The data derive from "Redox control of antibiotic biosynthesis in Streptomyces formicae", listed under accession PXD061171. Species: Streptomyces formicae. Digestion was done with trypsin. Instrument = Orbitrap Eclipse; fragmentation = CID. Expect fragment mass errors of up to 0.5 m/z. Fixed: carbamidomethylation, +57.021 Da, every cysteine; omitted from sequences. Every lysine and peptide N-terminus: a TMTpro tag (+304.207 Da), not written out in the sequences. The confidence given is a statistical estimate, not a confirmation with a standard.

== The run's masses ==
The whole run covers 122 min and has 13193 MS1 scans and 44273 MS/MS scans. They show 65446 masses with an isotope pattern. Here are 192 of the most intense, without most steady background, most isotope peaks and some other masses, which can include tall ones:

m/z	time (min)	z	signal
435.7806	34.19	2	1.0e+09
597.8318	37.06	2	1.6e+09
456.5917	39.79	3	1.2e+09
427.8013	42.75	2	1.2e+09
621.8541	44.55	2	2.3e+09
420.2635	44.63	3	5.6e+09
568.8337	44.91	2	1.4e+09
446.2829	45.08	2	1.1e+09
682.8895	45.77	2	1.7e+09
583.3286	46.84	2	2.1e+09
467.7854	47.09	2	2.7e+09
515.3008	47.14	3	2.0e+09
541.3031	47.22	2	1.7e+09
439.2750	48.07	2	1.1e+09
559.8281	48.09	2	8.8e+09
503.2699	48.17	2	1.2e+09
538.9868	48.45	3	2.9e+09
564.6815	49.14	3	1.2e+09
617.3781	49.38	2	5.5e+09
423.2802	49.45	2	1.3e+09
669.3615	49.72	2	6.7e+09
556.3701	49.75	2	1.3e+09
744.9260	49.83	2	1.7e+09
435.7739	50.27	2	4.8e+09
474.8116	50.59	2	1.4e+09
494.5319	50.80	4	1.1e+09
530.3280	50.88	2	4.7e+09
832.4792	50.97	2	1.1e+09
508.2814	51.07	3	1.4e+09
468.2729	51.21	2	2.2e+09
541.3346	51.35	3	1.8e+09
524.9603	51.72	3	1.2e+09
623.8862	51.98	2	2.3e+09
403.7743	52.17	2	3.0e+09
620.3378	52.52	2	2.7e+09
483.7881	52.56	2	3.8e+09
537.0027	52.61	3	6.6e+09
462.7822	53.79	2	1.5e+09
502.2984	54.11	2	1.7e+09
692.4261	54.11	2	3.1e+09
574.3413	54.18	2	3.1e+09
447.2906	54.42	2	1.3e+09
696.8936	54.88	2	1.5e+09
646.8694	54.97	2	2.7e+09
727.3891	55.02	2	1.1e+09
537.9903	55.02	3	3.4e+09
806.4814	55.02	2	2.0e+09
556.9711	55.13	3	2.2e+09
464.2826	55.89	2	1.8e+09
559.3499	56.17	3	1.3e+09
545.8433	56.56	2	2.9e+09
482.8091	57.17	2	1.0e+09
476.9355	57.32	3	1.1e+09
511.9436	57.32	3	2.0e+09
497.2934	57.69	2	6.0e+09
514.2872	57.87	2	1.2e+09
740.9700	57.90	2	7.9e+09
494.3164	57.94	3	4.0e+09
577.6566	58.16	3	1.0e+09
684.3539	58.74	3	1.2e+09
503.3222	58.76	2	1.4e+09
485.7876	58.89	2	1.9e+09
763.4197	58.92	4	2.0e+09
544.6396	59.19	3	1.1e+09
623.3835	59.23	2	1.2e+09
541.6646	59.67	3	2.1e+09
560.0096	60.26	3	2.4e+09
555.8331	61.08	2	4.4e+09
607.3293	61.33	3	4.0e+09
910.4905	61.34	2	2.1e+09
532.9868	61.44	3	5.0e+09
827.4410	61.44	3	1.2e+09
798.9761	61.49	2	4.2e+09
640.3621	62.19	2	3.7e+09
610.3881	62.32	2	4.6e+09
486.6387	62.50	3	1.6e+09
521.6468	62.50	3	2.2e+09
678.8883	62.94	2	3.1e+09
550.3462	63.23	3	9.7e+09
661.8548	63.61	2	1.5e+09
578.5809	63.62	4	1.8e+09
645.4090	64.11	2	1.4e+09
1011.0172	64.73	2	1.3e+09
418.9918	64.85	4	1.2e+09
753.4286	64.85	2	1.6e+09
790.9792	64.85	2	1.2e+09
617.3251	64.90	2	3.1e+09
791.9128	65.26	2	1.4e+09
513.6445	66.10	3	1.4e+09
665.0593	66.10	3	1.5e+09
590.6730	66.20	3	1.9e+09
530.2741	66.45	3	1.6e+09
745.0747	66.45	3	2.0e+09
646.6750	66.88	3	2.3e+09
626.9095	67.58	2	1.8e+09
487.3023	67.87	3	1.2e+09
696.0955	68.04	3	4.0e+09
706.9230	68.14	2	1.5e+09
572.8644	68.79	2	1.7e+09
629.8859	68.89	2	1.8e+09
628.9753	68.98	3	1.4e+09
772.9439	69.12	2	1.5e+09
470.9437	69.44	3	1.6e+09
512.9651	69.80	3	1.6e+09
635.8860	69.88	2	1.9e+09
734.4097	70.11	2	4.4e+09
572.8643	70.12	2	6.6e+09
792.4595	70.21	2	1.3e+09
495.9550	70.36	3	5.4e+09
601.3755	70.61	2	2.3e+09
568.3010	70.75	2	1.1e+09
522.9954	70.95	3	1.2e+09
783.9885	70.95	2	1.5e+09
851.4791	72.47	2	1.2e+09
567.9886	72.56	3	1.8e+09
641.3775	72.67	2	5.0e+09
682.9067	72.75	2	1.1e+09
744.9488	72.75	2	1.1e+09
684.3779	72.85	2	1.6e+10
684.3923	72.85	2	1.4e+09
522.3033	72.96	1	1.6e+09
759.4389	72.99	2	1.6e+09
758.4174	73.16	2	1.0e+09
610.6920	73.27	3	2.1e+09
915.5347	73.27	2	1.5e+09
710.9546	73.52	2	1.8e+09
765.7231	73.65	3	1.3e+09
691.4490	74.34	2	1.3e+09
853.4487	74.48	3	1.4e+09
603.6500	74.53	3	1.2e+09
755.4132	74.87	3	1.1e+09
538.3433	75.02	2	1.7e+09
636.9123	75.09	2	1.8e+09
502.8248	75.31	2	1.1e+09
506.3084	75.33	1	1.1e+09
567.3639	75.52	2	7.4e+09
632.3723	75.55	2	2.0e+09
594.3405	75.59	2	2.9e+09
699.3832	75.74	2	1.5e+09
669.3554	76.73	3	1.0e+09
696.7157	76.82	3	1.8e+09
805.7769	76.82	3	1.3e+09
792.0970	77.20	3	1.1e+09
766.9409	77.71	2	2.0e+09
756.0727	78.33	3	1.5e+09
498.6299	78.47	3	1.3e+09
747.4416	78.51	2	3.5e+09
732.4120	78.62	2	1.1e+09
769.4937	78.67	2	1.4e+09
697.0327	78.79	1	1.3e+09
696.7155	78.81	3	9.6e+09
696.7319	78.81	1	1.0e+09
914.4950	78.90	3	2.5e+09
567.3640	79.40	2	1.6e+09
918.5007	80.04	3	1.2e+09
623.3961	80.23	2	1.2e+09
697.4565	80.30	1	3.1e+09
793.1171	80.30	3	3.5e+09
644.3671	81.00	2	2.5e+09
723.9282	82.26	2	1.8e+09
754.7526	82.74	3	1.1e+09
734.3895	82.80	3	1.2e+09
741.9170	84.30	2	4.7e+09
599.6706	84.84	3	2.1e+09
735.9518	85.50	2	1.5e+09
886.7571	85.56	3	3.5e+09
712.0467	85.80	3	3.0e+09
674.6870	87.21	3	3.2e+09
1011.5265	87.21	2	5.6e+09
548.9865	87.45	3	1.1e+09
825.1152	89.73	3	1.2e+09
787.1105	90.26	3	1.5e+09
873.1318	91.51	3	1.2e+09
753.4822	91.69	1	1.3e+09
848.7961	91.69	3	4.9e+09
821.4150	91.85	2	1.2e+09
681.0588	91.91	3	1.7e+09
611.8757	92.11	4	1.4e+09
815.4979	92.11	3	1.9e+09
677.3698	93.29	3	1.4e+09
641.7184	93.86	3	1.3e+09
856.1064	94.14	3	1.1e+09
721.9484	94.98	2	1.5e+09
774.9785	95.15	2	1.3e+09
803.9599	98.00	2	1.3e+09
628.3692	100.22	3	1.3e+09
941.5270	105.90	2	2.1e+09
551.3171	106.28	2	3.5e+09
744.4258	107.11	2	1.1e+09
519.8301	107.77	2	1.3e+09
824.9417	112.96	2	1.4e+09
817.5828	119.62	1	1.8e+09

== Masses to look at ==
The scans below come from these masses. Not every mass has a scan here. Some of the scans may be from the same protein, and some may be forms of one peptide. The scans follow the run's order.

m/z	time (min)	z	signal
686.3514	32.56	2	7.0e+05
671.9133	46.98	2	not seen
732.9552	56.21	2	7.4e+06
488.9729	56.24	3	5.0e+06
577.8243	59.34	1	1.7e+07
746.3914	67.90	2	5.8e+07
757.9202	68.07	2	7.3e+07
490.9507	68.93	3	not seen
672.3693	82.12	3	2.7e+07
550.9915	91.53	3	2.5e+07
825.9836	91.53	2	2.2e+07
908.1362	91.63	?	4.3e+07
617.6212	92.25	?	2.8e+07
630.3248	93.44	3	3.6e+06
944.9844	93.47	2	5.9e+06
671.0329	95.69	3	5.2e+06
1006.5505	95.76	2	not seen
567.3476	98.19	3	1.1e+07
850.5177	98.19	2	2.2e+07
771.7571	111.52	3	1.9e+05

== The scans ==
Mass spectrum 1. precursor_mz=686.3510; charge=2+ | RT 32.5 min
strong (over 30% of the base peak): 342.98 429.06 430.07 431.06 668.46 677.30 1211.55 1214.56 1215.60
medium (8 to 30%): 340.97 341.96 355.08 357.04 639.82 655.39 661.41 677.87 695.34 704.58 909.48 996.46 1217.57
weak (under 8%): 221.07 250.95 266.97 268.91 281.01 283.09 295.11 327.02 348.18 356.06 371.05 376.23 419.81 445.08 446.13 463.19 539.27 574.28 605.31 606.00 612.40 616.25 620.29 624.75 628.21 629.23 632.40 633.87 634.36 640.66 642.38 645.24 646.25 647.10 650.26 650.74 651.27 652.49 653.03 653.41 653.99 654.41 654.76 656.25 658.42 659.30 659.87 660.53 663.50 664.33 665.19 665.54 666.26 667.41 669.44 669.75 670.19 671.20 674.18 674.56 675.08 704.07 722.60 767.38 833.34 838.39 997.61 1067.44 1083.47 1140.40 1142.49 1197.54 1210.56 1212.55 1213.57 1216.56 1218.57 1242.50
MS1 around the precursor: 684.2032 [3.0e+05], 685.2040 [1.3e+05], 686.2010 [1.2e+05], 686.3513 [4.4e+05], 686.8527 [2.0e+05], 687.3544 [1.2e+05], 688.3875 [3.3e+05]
First choice: AYNNAASSGGR
Confidence: high
From: Transcription termination factor Rho (rho, A0A291QAB0)
Explained peaks: 677.30 precursor-H2O^2+; 996.46 y10 or b7; 909.48 b6; 838.39 b5; 653.41 b3; 605.31 y7; 1197.54 b10; 833.34 y9; 1083.47 b8; 539.27 b2; 767.38 b4; 463.19 y5; 348.18 a1; 445.08 y5-H2O

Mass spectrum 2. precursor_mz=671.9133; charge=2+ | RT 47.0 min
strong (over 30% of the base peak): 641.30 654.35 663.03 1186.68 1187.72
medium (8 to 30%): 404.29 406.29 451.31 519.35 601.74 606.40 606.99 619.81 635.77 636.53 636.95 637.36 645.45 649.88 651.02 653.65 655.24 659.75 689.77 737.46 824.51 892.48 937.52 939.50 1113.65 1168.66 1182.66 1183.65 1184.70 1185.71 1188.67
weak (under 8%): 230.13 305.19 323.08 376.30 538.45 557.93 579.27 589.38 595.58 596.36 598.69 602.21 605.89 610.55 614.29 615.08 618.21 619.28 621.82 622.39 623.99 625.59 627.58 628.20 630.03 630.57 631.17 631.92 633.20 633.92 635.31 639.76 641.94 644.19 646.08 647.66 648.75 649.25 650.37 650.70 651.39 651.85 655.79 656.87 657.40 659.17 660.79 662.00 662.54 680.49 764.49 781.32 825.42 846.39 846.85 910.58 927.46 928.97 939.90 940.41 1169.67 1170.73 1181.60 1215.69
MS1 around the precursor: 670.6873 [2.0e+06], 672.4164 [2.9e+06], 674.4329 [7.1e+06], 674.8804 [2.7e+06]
First choice: TLSGTQK
Confidence: very high
From: Putative secreted alkaline phosphatase (KY5_2046, A0A291Q6J6)
Explained peaks: 663.03 precursor-H2O^2+; 451.31 y1; 824.51 y5; 937.52 y6; 737.46 y4; 892.48 b6; 645.45 b4-H2O; 519.35 b2; 606.40 b3; 406.29 b1; 579.27 y2; 680.49 y3; 764.49 b5; 825.42 y5 isotope

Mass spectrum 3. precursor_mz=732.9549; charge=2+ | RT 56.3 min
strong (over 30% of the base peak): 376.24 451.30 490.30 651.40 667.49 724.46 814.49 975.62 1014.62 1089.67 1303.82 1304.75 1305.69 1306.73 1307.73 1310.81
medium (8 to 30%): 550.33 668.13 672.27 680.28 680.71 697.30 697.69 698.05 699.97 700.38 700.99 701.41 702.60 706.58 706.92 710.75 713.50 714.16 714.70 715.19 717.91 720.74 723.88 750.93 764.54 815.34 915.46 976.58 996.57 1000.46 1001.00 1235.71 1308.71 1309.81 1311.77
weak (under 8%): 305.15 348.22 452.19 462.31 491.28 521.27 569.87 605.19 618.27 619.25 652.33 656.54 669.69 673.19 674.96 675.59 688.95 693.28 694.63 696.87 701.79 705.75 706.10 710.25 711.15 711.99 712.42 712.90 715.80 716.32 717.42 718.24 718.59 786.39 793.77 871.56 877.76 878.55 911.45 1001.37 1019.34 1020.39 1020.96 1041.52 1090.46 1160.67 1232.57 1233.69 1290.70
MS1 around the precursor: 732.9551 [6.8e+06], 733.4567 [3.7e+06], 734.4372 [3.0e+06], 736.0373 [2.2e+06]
First choice: ANPNITVK
Confidence: very high
From: N-Acetyl-D-glucosamine ABC transport system, sugar-binding protein (KY5_5199c, A0A291QFC3)
Explained peaks: 975.62 y6; 451.30 y1; 490.30 b2; 651.40 y3; 1014.62 b7; 1089.67 y7; 376.24 b1; 814.49 b5; 550.33 y2; 723.88 precursor-H2O^2+; 915.46 b6; 996.57 b7-H2O; 976.58 y6 isotope; 701.41 b4; 764.54 y4; 815.34 b5 isotope; 452.19 y1 isotope; 878.55 y5; 491.28 b2 isotope; 652.33 y3 isotope; 348.22 a1; 462.31 a2

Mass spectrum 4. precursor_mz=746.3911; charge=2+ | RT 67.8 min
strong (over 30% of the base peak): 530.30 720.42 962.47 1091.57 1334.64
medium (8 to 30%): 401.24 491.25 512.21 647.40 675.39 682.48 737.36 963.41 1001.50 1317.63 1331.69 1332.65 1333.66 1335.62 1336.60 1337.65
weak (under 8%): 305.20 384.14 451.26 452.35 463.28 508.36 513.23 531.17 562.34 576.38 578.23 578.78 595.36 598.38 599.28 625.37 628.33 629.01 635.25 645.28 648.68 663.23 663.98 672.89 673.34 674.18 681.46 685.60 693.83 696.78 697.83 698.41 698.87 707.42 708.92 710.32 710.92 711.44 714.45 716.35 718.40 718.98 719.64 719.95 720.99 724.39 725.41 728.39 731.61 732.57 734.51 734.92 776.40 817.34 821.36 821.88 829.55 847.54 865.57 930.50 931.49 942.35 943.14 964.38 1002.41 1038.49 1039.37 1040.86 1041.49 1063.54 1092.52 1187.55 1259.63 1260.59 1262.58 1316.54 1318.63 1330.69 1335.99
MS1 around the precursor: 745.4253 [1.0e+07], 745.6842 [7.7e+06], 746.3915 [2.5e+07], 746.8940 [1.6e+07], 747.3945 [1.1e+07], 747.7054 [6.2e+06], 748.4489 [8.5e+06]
First choice: WALTADEPER
Confidence: very high
From: D-alanine--D-alanine ligase (ddl, A0A291QGW7)
Explained peaks: 962.47 b6; 530.30 y4; 1091.57 b7; 401.24 y3; 1001.50 y9; 491.25 b1; 963.41 b6 isotope; 647.40 a3; 1317.63 b9; 675.39 b3; 737.36 precursor-H2O^2+; 512.21 y4-H2O; 817.34 y7; 562.34 b2; 531.17 y4 isotope; 930.50 y8; 847.54 b5; 776.40 b4; 463.28 a1; 1092.52 b7 isotope; 384.14 y3-NH3; 1002.41 y9 isotope; 716.35 y6; 628.33 y5-NH3; 645.28 y5; 1063.54 a7; 931.49 y8 isotope; 1318.63 b9 isotope

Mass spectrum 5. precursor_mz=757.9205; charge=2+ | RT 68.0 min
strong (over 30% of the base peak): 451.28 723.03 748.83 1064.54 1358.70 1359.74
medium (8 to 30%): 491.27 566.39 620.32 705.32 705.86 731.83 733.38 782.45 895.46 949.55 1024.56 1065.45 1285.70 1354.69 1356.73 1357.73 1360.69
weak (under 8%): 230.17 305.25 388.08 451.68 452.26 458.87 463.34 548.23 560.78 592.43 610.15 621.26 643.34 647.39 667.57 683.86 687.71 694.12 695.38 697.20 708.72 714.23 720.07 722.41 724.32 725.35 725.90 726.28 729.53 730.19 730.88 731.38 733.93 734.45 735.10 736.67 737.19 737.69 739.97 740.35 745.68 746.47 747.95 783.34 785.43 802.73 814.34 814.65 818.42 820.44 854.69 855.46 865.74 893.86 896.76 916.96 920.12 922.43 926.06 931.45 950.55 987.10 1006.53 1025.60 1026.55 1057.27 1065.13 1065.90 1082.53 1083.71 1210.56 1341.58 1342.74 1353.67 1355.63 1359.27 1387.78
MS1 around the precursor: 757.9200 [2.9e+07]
First choice: WEISEDK
Confidence: very high
From: Putative secreted alkaline phosphatase (KY5_2046, A0A291Q6J6)
Explained peaks: 1064.54 b6; 451.28 y1; 748.83 precursor-H2O^2+; 782.45 y4; 620.32 b2; 733.38 b3; 1024.56 y6; 895.46 y5; 491.27 b1; 949.55 b5; 705.32 a3; 566.39 y2; 695.38 y3; 463.34 a1; 820.44 b4; 1006.53 y6-H2O; 783.34 y4 isotope; 931.45 b5-H2O; 621.26 b2 isotope; 1025.60 y6 isotope; 950.55 b5 isotope

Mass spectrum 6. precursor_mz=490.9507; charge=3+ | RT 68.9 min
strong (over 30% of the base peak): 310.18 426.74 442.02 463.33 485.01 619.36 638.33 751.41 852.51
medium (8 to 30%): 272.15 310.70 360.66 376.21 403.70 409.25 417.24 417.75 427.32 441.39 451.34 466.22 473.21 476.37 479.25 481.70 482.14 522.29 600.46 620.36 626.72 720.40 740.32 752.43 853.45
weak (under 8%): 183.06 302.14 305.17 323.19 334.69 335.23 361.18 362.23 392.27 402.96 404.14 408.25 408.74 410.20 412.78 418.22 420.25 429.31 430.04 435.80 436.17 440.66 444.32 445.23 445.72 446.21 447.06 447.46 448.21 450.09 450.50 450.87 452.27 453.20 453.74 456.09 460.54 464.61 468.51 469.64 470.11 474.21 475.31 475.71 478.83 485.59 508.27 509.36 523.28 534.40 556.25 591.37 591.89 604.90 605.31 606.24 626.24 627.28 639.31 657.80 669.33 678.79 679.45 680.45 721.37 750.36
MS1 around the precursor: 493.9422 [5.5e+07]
First choice: FGELTPLHPR
Confidence: very high
From: Transcription termination factor Rho (rho, A0A291QAB0)
Explained peaks: 619.36 y5; 310.18 y5^2+; 485.01 precursor-H2O^3+; 426.74 b5^2+; 751.41 b4; 638.33 b3; 852.51 b5; 409.25 y3; 600.46 b8^2+; 376.21 b4^2+; 360.66 y6^2+; 482.14 y8^2+; 720.40 y6; 272.15 y2; 853.45 b5 isotope; 522.29 y4; 417.24 y7^2+; 466.22 b6-H2O^2+; 752.43 b4 isotope; 639.31 b3 isotope; 523.28 y4 isotope; 721.37 y6 isotope; 410.20 y3 isotope

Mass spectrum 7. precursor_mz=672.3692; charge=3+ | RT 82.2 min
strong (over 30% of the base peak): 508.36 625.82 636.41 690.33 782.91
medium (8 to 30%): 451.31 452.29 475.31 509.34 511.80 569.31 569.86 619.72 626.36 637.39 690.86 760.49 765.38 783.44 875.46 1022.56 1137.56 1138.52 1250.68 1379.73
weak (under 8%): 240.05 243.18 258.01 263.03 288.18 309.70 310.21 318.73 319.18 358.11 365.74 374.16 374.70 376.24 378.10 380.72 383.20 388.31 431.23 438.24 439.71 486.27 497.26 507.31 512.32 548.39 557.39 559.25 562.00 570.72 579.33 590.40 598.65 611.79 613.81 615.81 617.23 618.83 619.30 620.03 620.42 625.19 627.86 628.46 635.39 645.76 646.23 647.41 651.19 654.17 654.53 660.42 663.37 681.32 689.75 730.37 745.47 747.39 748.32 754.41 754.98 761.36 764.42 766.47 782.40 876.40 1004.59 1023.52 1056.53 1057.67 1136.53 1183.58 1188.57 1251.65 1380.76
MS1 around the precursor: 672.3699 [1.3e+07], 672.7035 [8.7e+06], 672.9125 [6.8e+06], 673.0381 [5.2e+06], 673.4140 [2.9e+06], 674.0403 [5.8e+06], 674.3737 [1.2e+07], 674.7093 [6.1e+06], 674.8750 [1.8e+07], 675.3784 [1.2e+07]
First choice: AVDGLDFDLEQGK
Confidence: very high
From: Oligopeptide transport system permease protein OppB (KY5_5220c, A0A291QFA4)
Explained peaks: 508.36 y2; 636.41 y3; 625.82 b9^2+; 782.91 b12^2+; 690.33 b10^2+; 451.31 y1; 1137.56 b8; 569.31 b8^2+; 760.49 b5; 875.46 b6; 765.38 y4; 1250.68 b9; 1022.56 b7; 637.39 y3 isotope; 511.80 b7^2+; 509.34 y2 isotope; 475.31 b2; 1138.52 b8 isotope; 452.29 y1 isotope; 1379.73 b10; 318.73 y3^2+; 1251.65 b9 isotope; 1023.52 b7 isotope; 876.40 b6 isotope; 1380.76 b10 isotope; 628.46 y8^2+; 754.41 b11^2+; 766.47 y4 isotope; 761.36 b5 isotope; 376.24 b1; 438.24 b6^2+; 497.26 y6^2+; 747.39 y4-H2O; 590.40 b3

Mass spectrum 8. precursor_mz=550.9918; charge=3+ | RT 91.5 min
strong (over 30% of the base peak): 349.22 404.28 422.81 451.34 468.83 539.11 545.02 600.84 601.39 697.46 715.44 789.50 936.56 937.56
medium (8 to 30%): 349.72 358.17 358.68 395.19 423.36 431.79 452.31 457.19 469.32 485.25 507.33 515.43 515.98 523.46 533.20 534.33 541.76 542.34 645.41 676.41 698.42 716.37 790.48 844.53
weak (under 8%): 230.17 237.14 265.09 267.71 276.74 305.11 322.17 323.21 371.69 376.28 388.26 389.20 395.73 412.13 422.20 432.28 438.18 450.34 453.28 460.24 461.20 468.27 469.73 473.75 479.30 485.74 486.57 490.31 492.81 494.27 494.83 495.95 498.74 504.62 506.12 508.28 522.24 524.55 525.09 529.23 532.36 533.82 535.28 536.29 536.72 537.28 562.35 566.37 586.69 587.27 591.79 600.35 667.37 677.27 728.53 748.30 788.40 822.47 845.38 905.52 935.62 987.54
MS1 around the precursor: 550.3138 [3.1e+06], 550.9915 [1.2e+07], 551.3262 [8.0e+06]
First choice: LEELFYTK
Confidence: very high
From: Hemoglobin-like protein HbO (KY5_4286, A0A291QCU8) (or a close relative)
Explained peaks: 468.83 b5^2+; 451.34 y1; 600.84 b7^2+; 936.56 b5; 789.50 b4; 545.02 precursor-H2O^3+; 937.56 b5 isotope; 697.46 y3-H2O; 715.44 y3; 358.17 y3^2+; 395.19 b4^2+; 452.31 y1 isotope; 790.48 b4 isotope; 676.41 b3; 431.79 y4^2+; 844.53 y4-H2O; 716.37 y3 isotope; 677.27 b3 isotope; 845.38 y4-H2O isotope

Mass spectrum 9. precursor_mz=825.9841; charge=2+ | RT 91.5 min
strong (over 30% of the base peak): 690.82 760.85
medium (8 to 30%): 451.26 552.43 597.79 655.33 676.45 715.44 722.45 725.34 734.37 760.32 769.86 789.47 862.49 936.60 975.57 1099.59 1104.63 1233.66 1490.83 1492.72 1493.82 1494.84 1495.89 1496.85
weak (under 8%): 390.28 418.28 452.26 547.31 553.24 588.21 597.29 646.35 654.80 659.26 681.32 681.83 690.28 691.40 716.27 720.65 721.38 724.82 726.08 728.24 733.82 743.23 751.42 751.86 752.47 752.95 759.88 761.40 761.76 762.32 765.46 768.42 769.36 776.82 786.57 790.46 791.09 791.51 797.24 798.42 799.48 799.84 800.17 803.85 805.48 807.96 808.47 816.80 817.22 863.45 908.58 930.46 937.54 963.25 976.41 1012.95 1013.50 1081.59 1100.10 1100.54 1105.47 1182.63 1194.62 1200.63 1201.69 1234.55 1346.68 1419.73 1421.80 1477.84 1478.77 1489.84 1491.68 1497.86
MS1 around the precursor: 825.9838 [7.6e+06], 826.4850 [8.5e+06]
Same neutral mass as scan 8, in a different charge state and at about the same time. Shared peaks include scan 8's b3, b4, b5, y1 and y3.
First choice: LEELFYTK
Confidence: very high
From: Hemoglobin-like protein HbO (KY5_4286, A0A291QCU8) (or a close relative)
Explained peaks: 936.60 b5; 715.44 y3; 1233.66 y7; 789.47 b4; 862.49 y4; 552.43 y2; 676.45 b3; 451.26 y1; 1099.59 b6; 975.57 y5; 1104.63 y6; 1200.63 b7; 547.31 b2; 418.28 b1; 716.27 y3 isotope; 790.46 b4 isotope; 908.58 a5; 390.28 a1; 863.45 y4 isotope; 1081.59 b6-H2O; 937.54 b5 isotope; 1105.47 y6 isotope; 976.41 y5 isotope; 1201.69 b7 isotope; 1234.55 y7 isotope; 553.24 y2 isotope; 452.26 y1 isotope

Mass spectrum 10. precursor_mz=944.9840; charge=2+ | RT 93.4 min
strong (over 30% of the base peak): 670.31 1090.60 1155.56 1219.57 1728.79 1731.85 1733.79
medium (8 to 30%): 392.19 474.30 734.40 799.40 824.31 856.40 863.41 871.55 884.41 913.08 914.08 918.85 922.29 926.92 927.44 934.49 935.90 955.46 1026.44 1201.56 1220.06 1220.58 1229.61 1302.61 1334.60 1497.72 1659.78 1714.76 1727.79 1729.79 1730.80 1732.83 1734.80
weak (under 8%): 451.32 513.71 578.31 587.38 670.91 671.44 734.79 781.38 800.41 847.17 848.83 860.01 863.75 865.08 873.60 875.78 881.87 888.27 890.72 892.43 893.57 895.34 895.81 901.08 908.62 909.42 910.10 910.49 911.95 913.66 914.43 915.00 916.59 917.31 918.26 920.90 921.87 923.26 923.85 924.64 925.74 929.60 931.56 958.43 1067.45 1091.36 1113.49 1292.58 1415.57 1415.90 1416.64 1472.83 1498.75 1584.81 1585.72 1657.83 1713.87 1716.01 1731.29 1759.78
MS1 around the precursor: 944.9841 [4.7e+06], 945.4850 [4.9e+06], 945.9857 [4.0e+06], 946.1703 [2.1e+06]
First choice: SYDEGVAEFLGLER
Confidence: very high
From: N-acetylglutamate synthase (KY5_4485, A0A291QDG5)
Explained peaks: 1219.57 y11; 670.31 b3; 1090.60 y10; 1155.56 b8; 1714.76 b13; 799.40 b4; 955.46 b6; 734.40 y6; 1497.72 y13; 935.90 precursor-H2O^2+; 934.49 y8; 1334.60 y12; 1302.61 b9; 927.44 a6; 1026.44 b7; 863.41 y7; 392.19 b1; 856.40 b5; 474.30 y4; 1201.56 y11-H2O; 1415.57 b10; 800.41 b4 isotope; 1498.75 y13 isotope; 1472.83 b11; 587.38 y5; 781.38 b4-H2O

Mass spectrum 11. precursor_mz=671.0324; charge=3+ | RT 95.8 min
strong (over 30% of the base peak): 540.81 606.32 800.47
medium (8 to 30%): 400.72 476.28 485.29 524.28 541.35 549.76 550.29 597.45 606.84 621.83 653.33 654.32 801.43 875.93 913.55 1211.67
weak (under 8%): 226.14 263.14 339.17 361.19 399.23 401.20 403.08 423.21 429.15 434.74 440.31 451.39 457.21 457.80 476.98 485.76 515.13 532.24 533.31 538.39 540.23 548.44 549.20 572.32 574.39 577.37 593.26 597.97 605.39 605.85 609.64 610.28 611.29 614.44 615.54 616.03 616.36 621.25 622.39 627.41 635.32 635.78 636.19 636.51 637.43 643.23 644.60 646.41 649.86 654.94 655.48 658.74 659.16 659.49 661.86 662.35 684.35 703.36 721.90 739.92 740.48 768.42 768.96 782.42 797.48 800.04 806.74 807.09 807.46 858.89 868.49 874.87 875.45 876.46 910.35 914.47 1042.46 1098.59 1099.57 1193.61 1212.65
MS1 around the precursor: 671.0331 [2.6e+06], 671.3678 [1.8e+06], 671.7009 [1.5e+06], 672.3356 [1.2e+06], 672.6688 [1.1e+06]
First choice: MFTLATELPGGIDSVR
Confidence: very high
From: N-acetylglucosamine-6-phosphate deacetylase (KY5_3681, A0A291QAH9)
Explained peaks: 800.47 y8; 606.32 b8^2+; 549.76 b7^2+; 801.43 y8 isotope; 400.72 y8^2+; 597.45 b8-H2O^2+; 476.28 y4; 913.55 y9; 1211.67 b8; 485.29 b6^2+; 703.36 y7; 1098.59 b7; 646.41 y6; 868.49 b5; 1212.65 b8 isotope; 914.47 y9 isotope; 797.48 b4; 1099.57 b7 isotope; 684.35 b3; 361.19 y3

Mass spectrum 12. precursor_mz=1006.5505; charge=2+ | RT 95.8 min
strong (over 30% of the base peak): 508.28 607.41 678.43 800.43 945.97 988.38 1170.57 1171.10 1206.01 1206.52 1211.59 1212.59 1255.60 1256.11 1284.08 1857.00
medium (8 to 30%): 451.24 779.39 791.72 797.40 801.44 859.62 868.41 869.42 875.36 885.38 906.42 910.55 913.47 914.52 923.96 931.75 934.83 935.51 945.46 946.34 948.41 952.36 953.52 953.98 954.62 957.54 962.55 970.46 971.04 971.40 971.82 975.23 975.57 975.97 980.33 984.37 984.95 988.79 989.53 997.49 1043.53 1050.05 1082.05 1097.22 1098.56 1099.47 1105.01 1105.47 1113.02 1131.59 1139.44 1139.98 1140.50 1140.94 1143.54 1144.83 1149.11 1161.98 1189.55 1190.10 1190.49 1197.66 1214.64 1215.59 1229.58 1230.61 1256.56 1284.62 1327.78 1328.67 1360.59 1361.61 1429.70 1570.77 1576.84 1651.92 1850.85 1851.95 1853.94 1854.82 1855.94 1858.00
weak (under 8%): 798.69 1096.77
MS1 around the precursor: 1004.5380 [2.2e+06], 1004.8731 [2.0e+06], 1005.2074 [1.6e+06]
First choice: MFTLATELPGGIDSVR as its M+1 isotope
Confidence: low
From: N-acetylglucosamine-6-phosphate deacetylase (KY5_3681, A0A291QAH9), if the peptide is right
Explained peaks: 800.43 y8; 1211.59 b8; 1212.59 b8 isotope; 801.44 y8 isotope; 913.47 y9; 868.41 b5; 1098.56 b7; 914.52 y9 isotope; 1214.64 y12; 1099.47 b7 isotope; 1143.54 y11; 1327.78 y13; 797.40 b4; 779.39 b4-H2O

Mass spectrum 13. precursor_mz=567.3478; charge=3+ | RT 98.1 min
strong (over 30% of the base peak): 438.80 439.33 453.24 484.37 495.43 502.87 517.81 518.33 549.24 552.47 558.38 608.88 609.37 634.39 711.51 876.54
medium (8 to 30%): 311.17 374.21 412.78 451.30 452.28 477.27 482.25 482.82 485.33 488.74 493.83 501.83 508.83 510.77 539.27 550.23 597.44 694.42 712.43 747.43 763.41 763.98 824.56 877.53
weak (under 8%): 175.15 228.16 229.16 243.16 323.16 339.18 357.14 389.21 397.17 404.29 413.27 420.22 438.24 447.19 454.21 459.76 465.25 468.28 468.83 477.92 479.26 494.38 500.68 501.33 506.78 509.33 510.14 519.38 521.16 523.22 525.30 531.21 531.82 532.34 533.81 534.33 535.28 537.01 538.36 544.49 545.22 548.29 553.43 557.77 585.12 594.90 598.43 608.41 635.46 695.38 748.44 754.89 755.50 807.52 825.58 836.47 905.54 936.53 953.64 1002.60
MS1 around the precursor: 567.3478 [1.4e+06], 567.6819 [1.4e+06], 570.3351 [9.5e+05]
First choice: DTLIELNLPLVR
Confidence: very high
From: RNA polymerase sigma factor SigF (J4032_35775, A0ABY3WWT6)
Explained peaks: 484.37 y4; 495.43 b6^2+; 608.88 b8^2+; 711.51 y6; 876.54 b5; 552.47 b7^2+; 634.39 b3; 747.43 b4; 374.21 b4^2+; 763.41 b11^2+; 597.44 y5; 485.33 y4 isotope; 712.43 y6 isotope; 824.56 y7; 877.53 b5 isotope; 477.27 y8^2+; 694.42 y6-NH3; 412.78 y7^2+; 953.64 y8; 748.44 b4 isotope; 175.15 y1; 420.22 b1; 825.58 y7 isotope; 598.43 y5 isotope; 635.46 b3 isotope

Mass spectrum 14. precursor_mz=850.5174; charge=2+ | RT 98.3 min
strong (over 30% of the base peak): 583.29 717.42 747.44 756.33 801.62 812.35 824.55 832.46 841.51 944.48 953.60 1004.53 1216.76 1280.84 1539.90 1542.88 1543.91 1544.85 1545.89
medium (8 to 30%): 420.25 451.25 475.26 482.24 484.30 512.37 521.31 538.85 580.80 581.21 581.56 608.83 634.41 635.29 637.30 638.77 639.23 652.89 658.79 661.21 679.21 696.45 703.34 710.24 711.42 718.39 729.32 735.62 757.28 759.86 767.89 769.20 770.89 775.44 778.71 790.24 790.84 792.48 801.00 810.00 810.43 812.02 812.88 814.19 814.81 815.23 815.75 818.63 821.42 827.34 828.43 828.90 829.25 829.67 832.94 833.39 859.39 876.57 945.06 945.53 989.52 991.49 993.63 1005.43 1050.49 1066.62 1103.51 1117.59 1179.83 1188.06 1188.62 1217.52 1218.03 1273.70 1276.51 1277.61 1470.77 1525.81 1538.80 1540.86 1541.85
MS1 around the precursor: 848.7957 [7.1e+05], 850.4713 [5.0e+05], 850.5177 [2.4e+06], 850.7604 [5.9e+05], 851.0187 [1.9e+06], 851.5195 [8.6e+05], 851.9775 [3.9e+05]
Same neutral mass as scan 13, in a different charge state and at about the same time. Shared peaks include scan 13's b1, b3, b4, b5, y4, y6, y7 and y8.
First choice: DTLIELNLPLVR
Confidence: very high
From: RNA polymerase sigma factor SigF (J4032_35775, A0ABY3WWT6)
Explained peaks: 1280.84 y11; 824.55 y7; 841.51 precursor-H2O^2+; 747.44 b4; 1216.76 b8; 953.60 y8; 1066.62 y9; 420.25 b1; 876.57 b5; 634.41 b3; 1179.83 y10; 711.42 y6; 484.30 y4; 989.52 b6; 521.31 b2; 635.29 b3 isotope

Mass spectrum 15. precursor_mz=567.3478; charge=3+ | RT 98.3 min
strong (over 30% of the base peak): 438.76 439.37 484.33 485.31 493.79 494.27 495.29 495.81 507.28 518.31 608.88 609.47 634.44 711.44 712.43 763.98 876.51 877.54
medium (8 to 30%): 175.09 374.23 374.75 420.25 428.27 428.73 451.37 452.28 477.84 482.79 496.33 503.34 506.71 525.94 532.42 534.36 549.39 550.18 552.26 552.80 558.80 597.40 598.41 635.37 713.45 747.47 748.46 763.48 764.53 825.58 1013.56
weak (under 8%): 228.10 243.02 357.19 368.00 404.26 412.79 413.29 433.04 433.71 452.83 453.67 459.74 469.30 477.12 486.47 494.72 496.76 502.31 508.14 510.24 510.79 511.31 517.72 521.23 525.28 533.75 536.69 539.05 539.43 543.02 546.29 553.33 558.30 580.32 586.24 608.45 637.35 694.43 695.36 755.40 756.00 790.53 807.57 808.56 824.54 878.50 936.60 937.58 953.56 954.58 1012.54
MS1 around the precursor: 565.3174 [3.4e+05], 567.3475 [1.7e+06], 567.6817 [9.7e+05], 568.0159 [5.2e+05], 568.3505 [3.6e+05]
The same precursor as scan 13 and at about the same time. Shared peaks include that scan's b11^2+, y1, y4, y5, y6, y7, y7^2+ and y8.
First choice: DTLIELNLPLVR
Confidence: very high
From: RNA polymerase sigma factor SigF (J4032_35775, A0ABY3WWT6)
Explained peaks: 484.33 y4; 608.88 b8^2+; 711.44 y6; 876.51 b5; 634.44 b3; 877.54 b5 isotope; 552.80 b7^2+; 747.47 b4; 597.40 y5; 635.37 b3 isotope; 503.34 b2-H2O; 763.48 b11^2+; 175.09 y1; 420.25 b1; 953.56 y8; 824.54 y7; 412.79 y7^2+; 521.23 b2

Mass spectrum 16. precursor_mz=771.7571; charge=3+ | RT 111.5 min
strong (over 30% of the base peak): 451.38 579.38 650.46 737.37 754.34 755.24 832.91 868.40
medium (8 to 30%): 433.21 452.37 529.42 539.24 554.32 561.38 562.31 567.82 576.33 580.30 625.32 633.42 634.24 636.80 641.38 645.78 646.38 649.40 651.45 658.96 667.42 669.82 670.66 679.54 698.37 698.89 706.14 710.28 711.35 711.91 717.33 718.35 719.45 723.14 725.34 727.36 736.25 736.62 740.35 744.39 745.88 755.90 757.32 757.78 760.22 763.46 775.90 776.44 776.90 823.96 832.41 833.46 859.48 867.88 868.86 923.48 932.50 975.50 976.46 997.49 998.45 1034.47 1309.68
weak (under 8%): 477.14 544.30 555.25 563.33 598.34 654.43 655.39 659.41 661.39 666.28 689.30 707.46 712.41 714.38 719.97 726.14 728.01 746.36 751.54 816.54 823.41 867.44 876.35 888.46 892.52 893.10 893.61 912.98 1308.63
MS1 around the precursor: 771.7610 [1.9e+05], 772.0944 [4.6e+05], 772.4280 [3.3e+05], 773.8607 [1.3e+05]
First choice: unidentified

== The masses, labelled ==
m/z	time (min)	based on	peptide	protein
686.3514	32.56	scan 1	AYNNAASSGGR	rho
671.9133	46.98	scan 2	TLSGTQK	Putative secreted alkaline phosphatase (A0A291Q6J6)
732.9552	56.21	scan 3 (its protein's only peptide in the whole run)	ANPNITVK	N-Acetyl-D-glucosamine ABC transport system, sugar-binding protein (A0A291QFC3) (rests on one peptide)
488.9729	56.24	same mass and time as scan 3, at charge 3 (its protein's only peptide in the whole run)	ANPNITVK	N-Acetyl-D-glucosamine ABC transport system, sugar-binding protein (A0A291QFC3) (rests on one peptide)
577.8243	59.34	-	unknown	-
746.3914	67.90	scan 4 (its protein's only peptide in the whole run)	WALTADEPER	ddl (rests on one peptide)
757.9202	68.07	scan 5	WEISEDK	Putative secreted alkaline phosphatase (A0A291Q6J6)
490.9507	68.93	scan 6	FGELTPLHPR	rho
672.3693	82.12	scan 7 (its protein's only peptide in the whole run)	AVDGLDFDLEQGK	Oligopeptide transport system permease protein OppB (A0A291QFA4) (rests on one peptide)
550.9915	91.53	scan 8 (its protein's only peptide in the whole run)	LEELFYTK	Hemoglobin-like protein HbO (A0A291QCU8) (or a close relative) (rests on one peptide)
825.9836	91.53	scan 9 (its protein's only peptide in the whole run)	LEELFYTK	Hemoglobin-like protein HbO (A0A291QCU8) (or a close relative) (rests on one peptide)
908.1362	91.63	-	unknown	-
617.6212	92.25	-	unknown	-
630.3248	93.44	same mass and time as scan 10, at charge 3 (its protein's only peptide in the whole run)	SYDEGVAEFLGLER	N-acetylglutamate synthase (A0A291QDG5) (rests on one peptide)
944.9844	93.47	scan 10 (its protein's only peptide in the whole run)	SYDEGVAEFLGLER	N-acetylglutamate synthase (A0A291QDG5) (rests on one peptide)
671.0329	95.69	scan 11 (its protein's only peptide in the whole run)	MFTLATELPGGIDSVR	N-acetylglucosamine-6-phosphate deacetylase (A0A291QAH9) (rests on one peptide)
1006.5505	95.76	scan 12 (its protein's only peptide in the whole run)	MFTLATELPGGIDSVR as its M+1 isotope (only a guess)	N-acetylglucosamine-6-phosphate deacetylase (A0A291QAH9), if the peptide is right (rests on one peptide)
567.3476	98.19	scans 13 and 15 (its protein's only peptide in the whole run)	DTLIELNLPLVR	RNA polymerase sigma factor SigF (A0ABY3WWT6) (rests on one peptide)
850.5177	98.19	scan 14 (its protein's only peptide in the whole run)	DTLIELNLPLVR	RNA polymerase sigma factor SigF (A0ABY3WWT6) (rests on one peptide)
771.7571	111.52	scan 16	unknown	-

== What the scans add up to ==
- Scans 1 and 6: 2 peptides of Transcription termination factor Rho (rho, A0A291QAB0). These scans cover residues 98-107 and 235-245 of its 394 residues.
- Scans 2 and 5: 2 peptides of Putative secreted alkaline phosphatase (KY5_2046, A0A291Q6J6). These scans cover residues 66-72 and 515-521 of its 530 residues.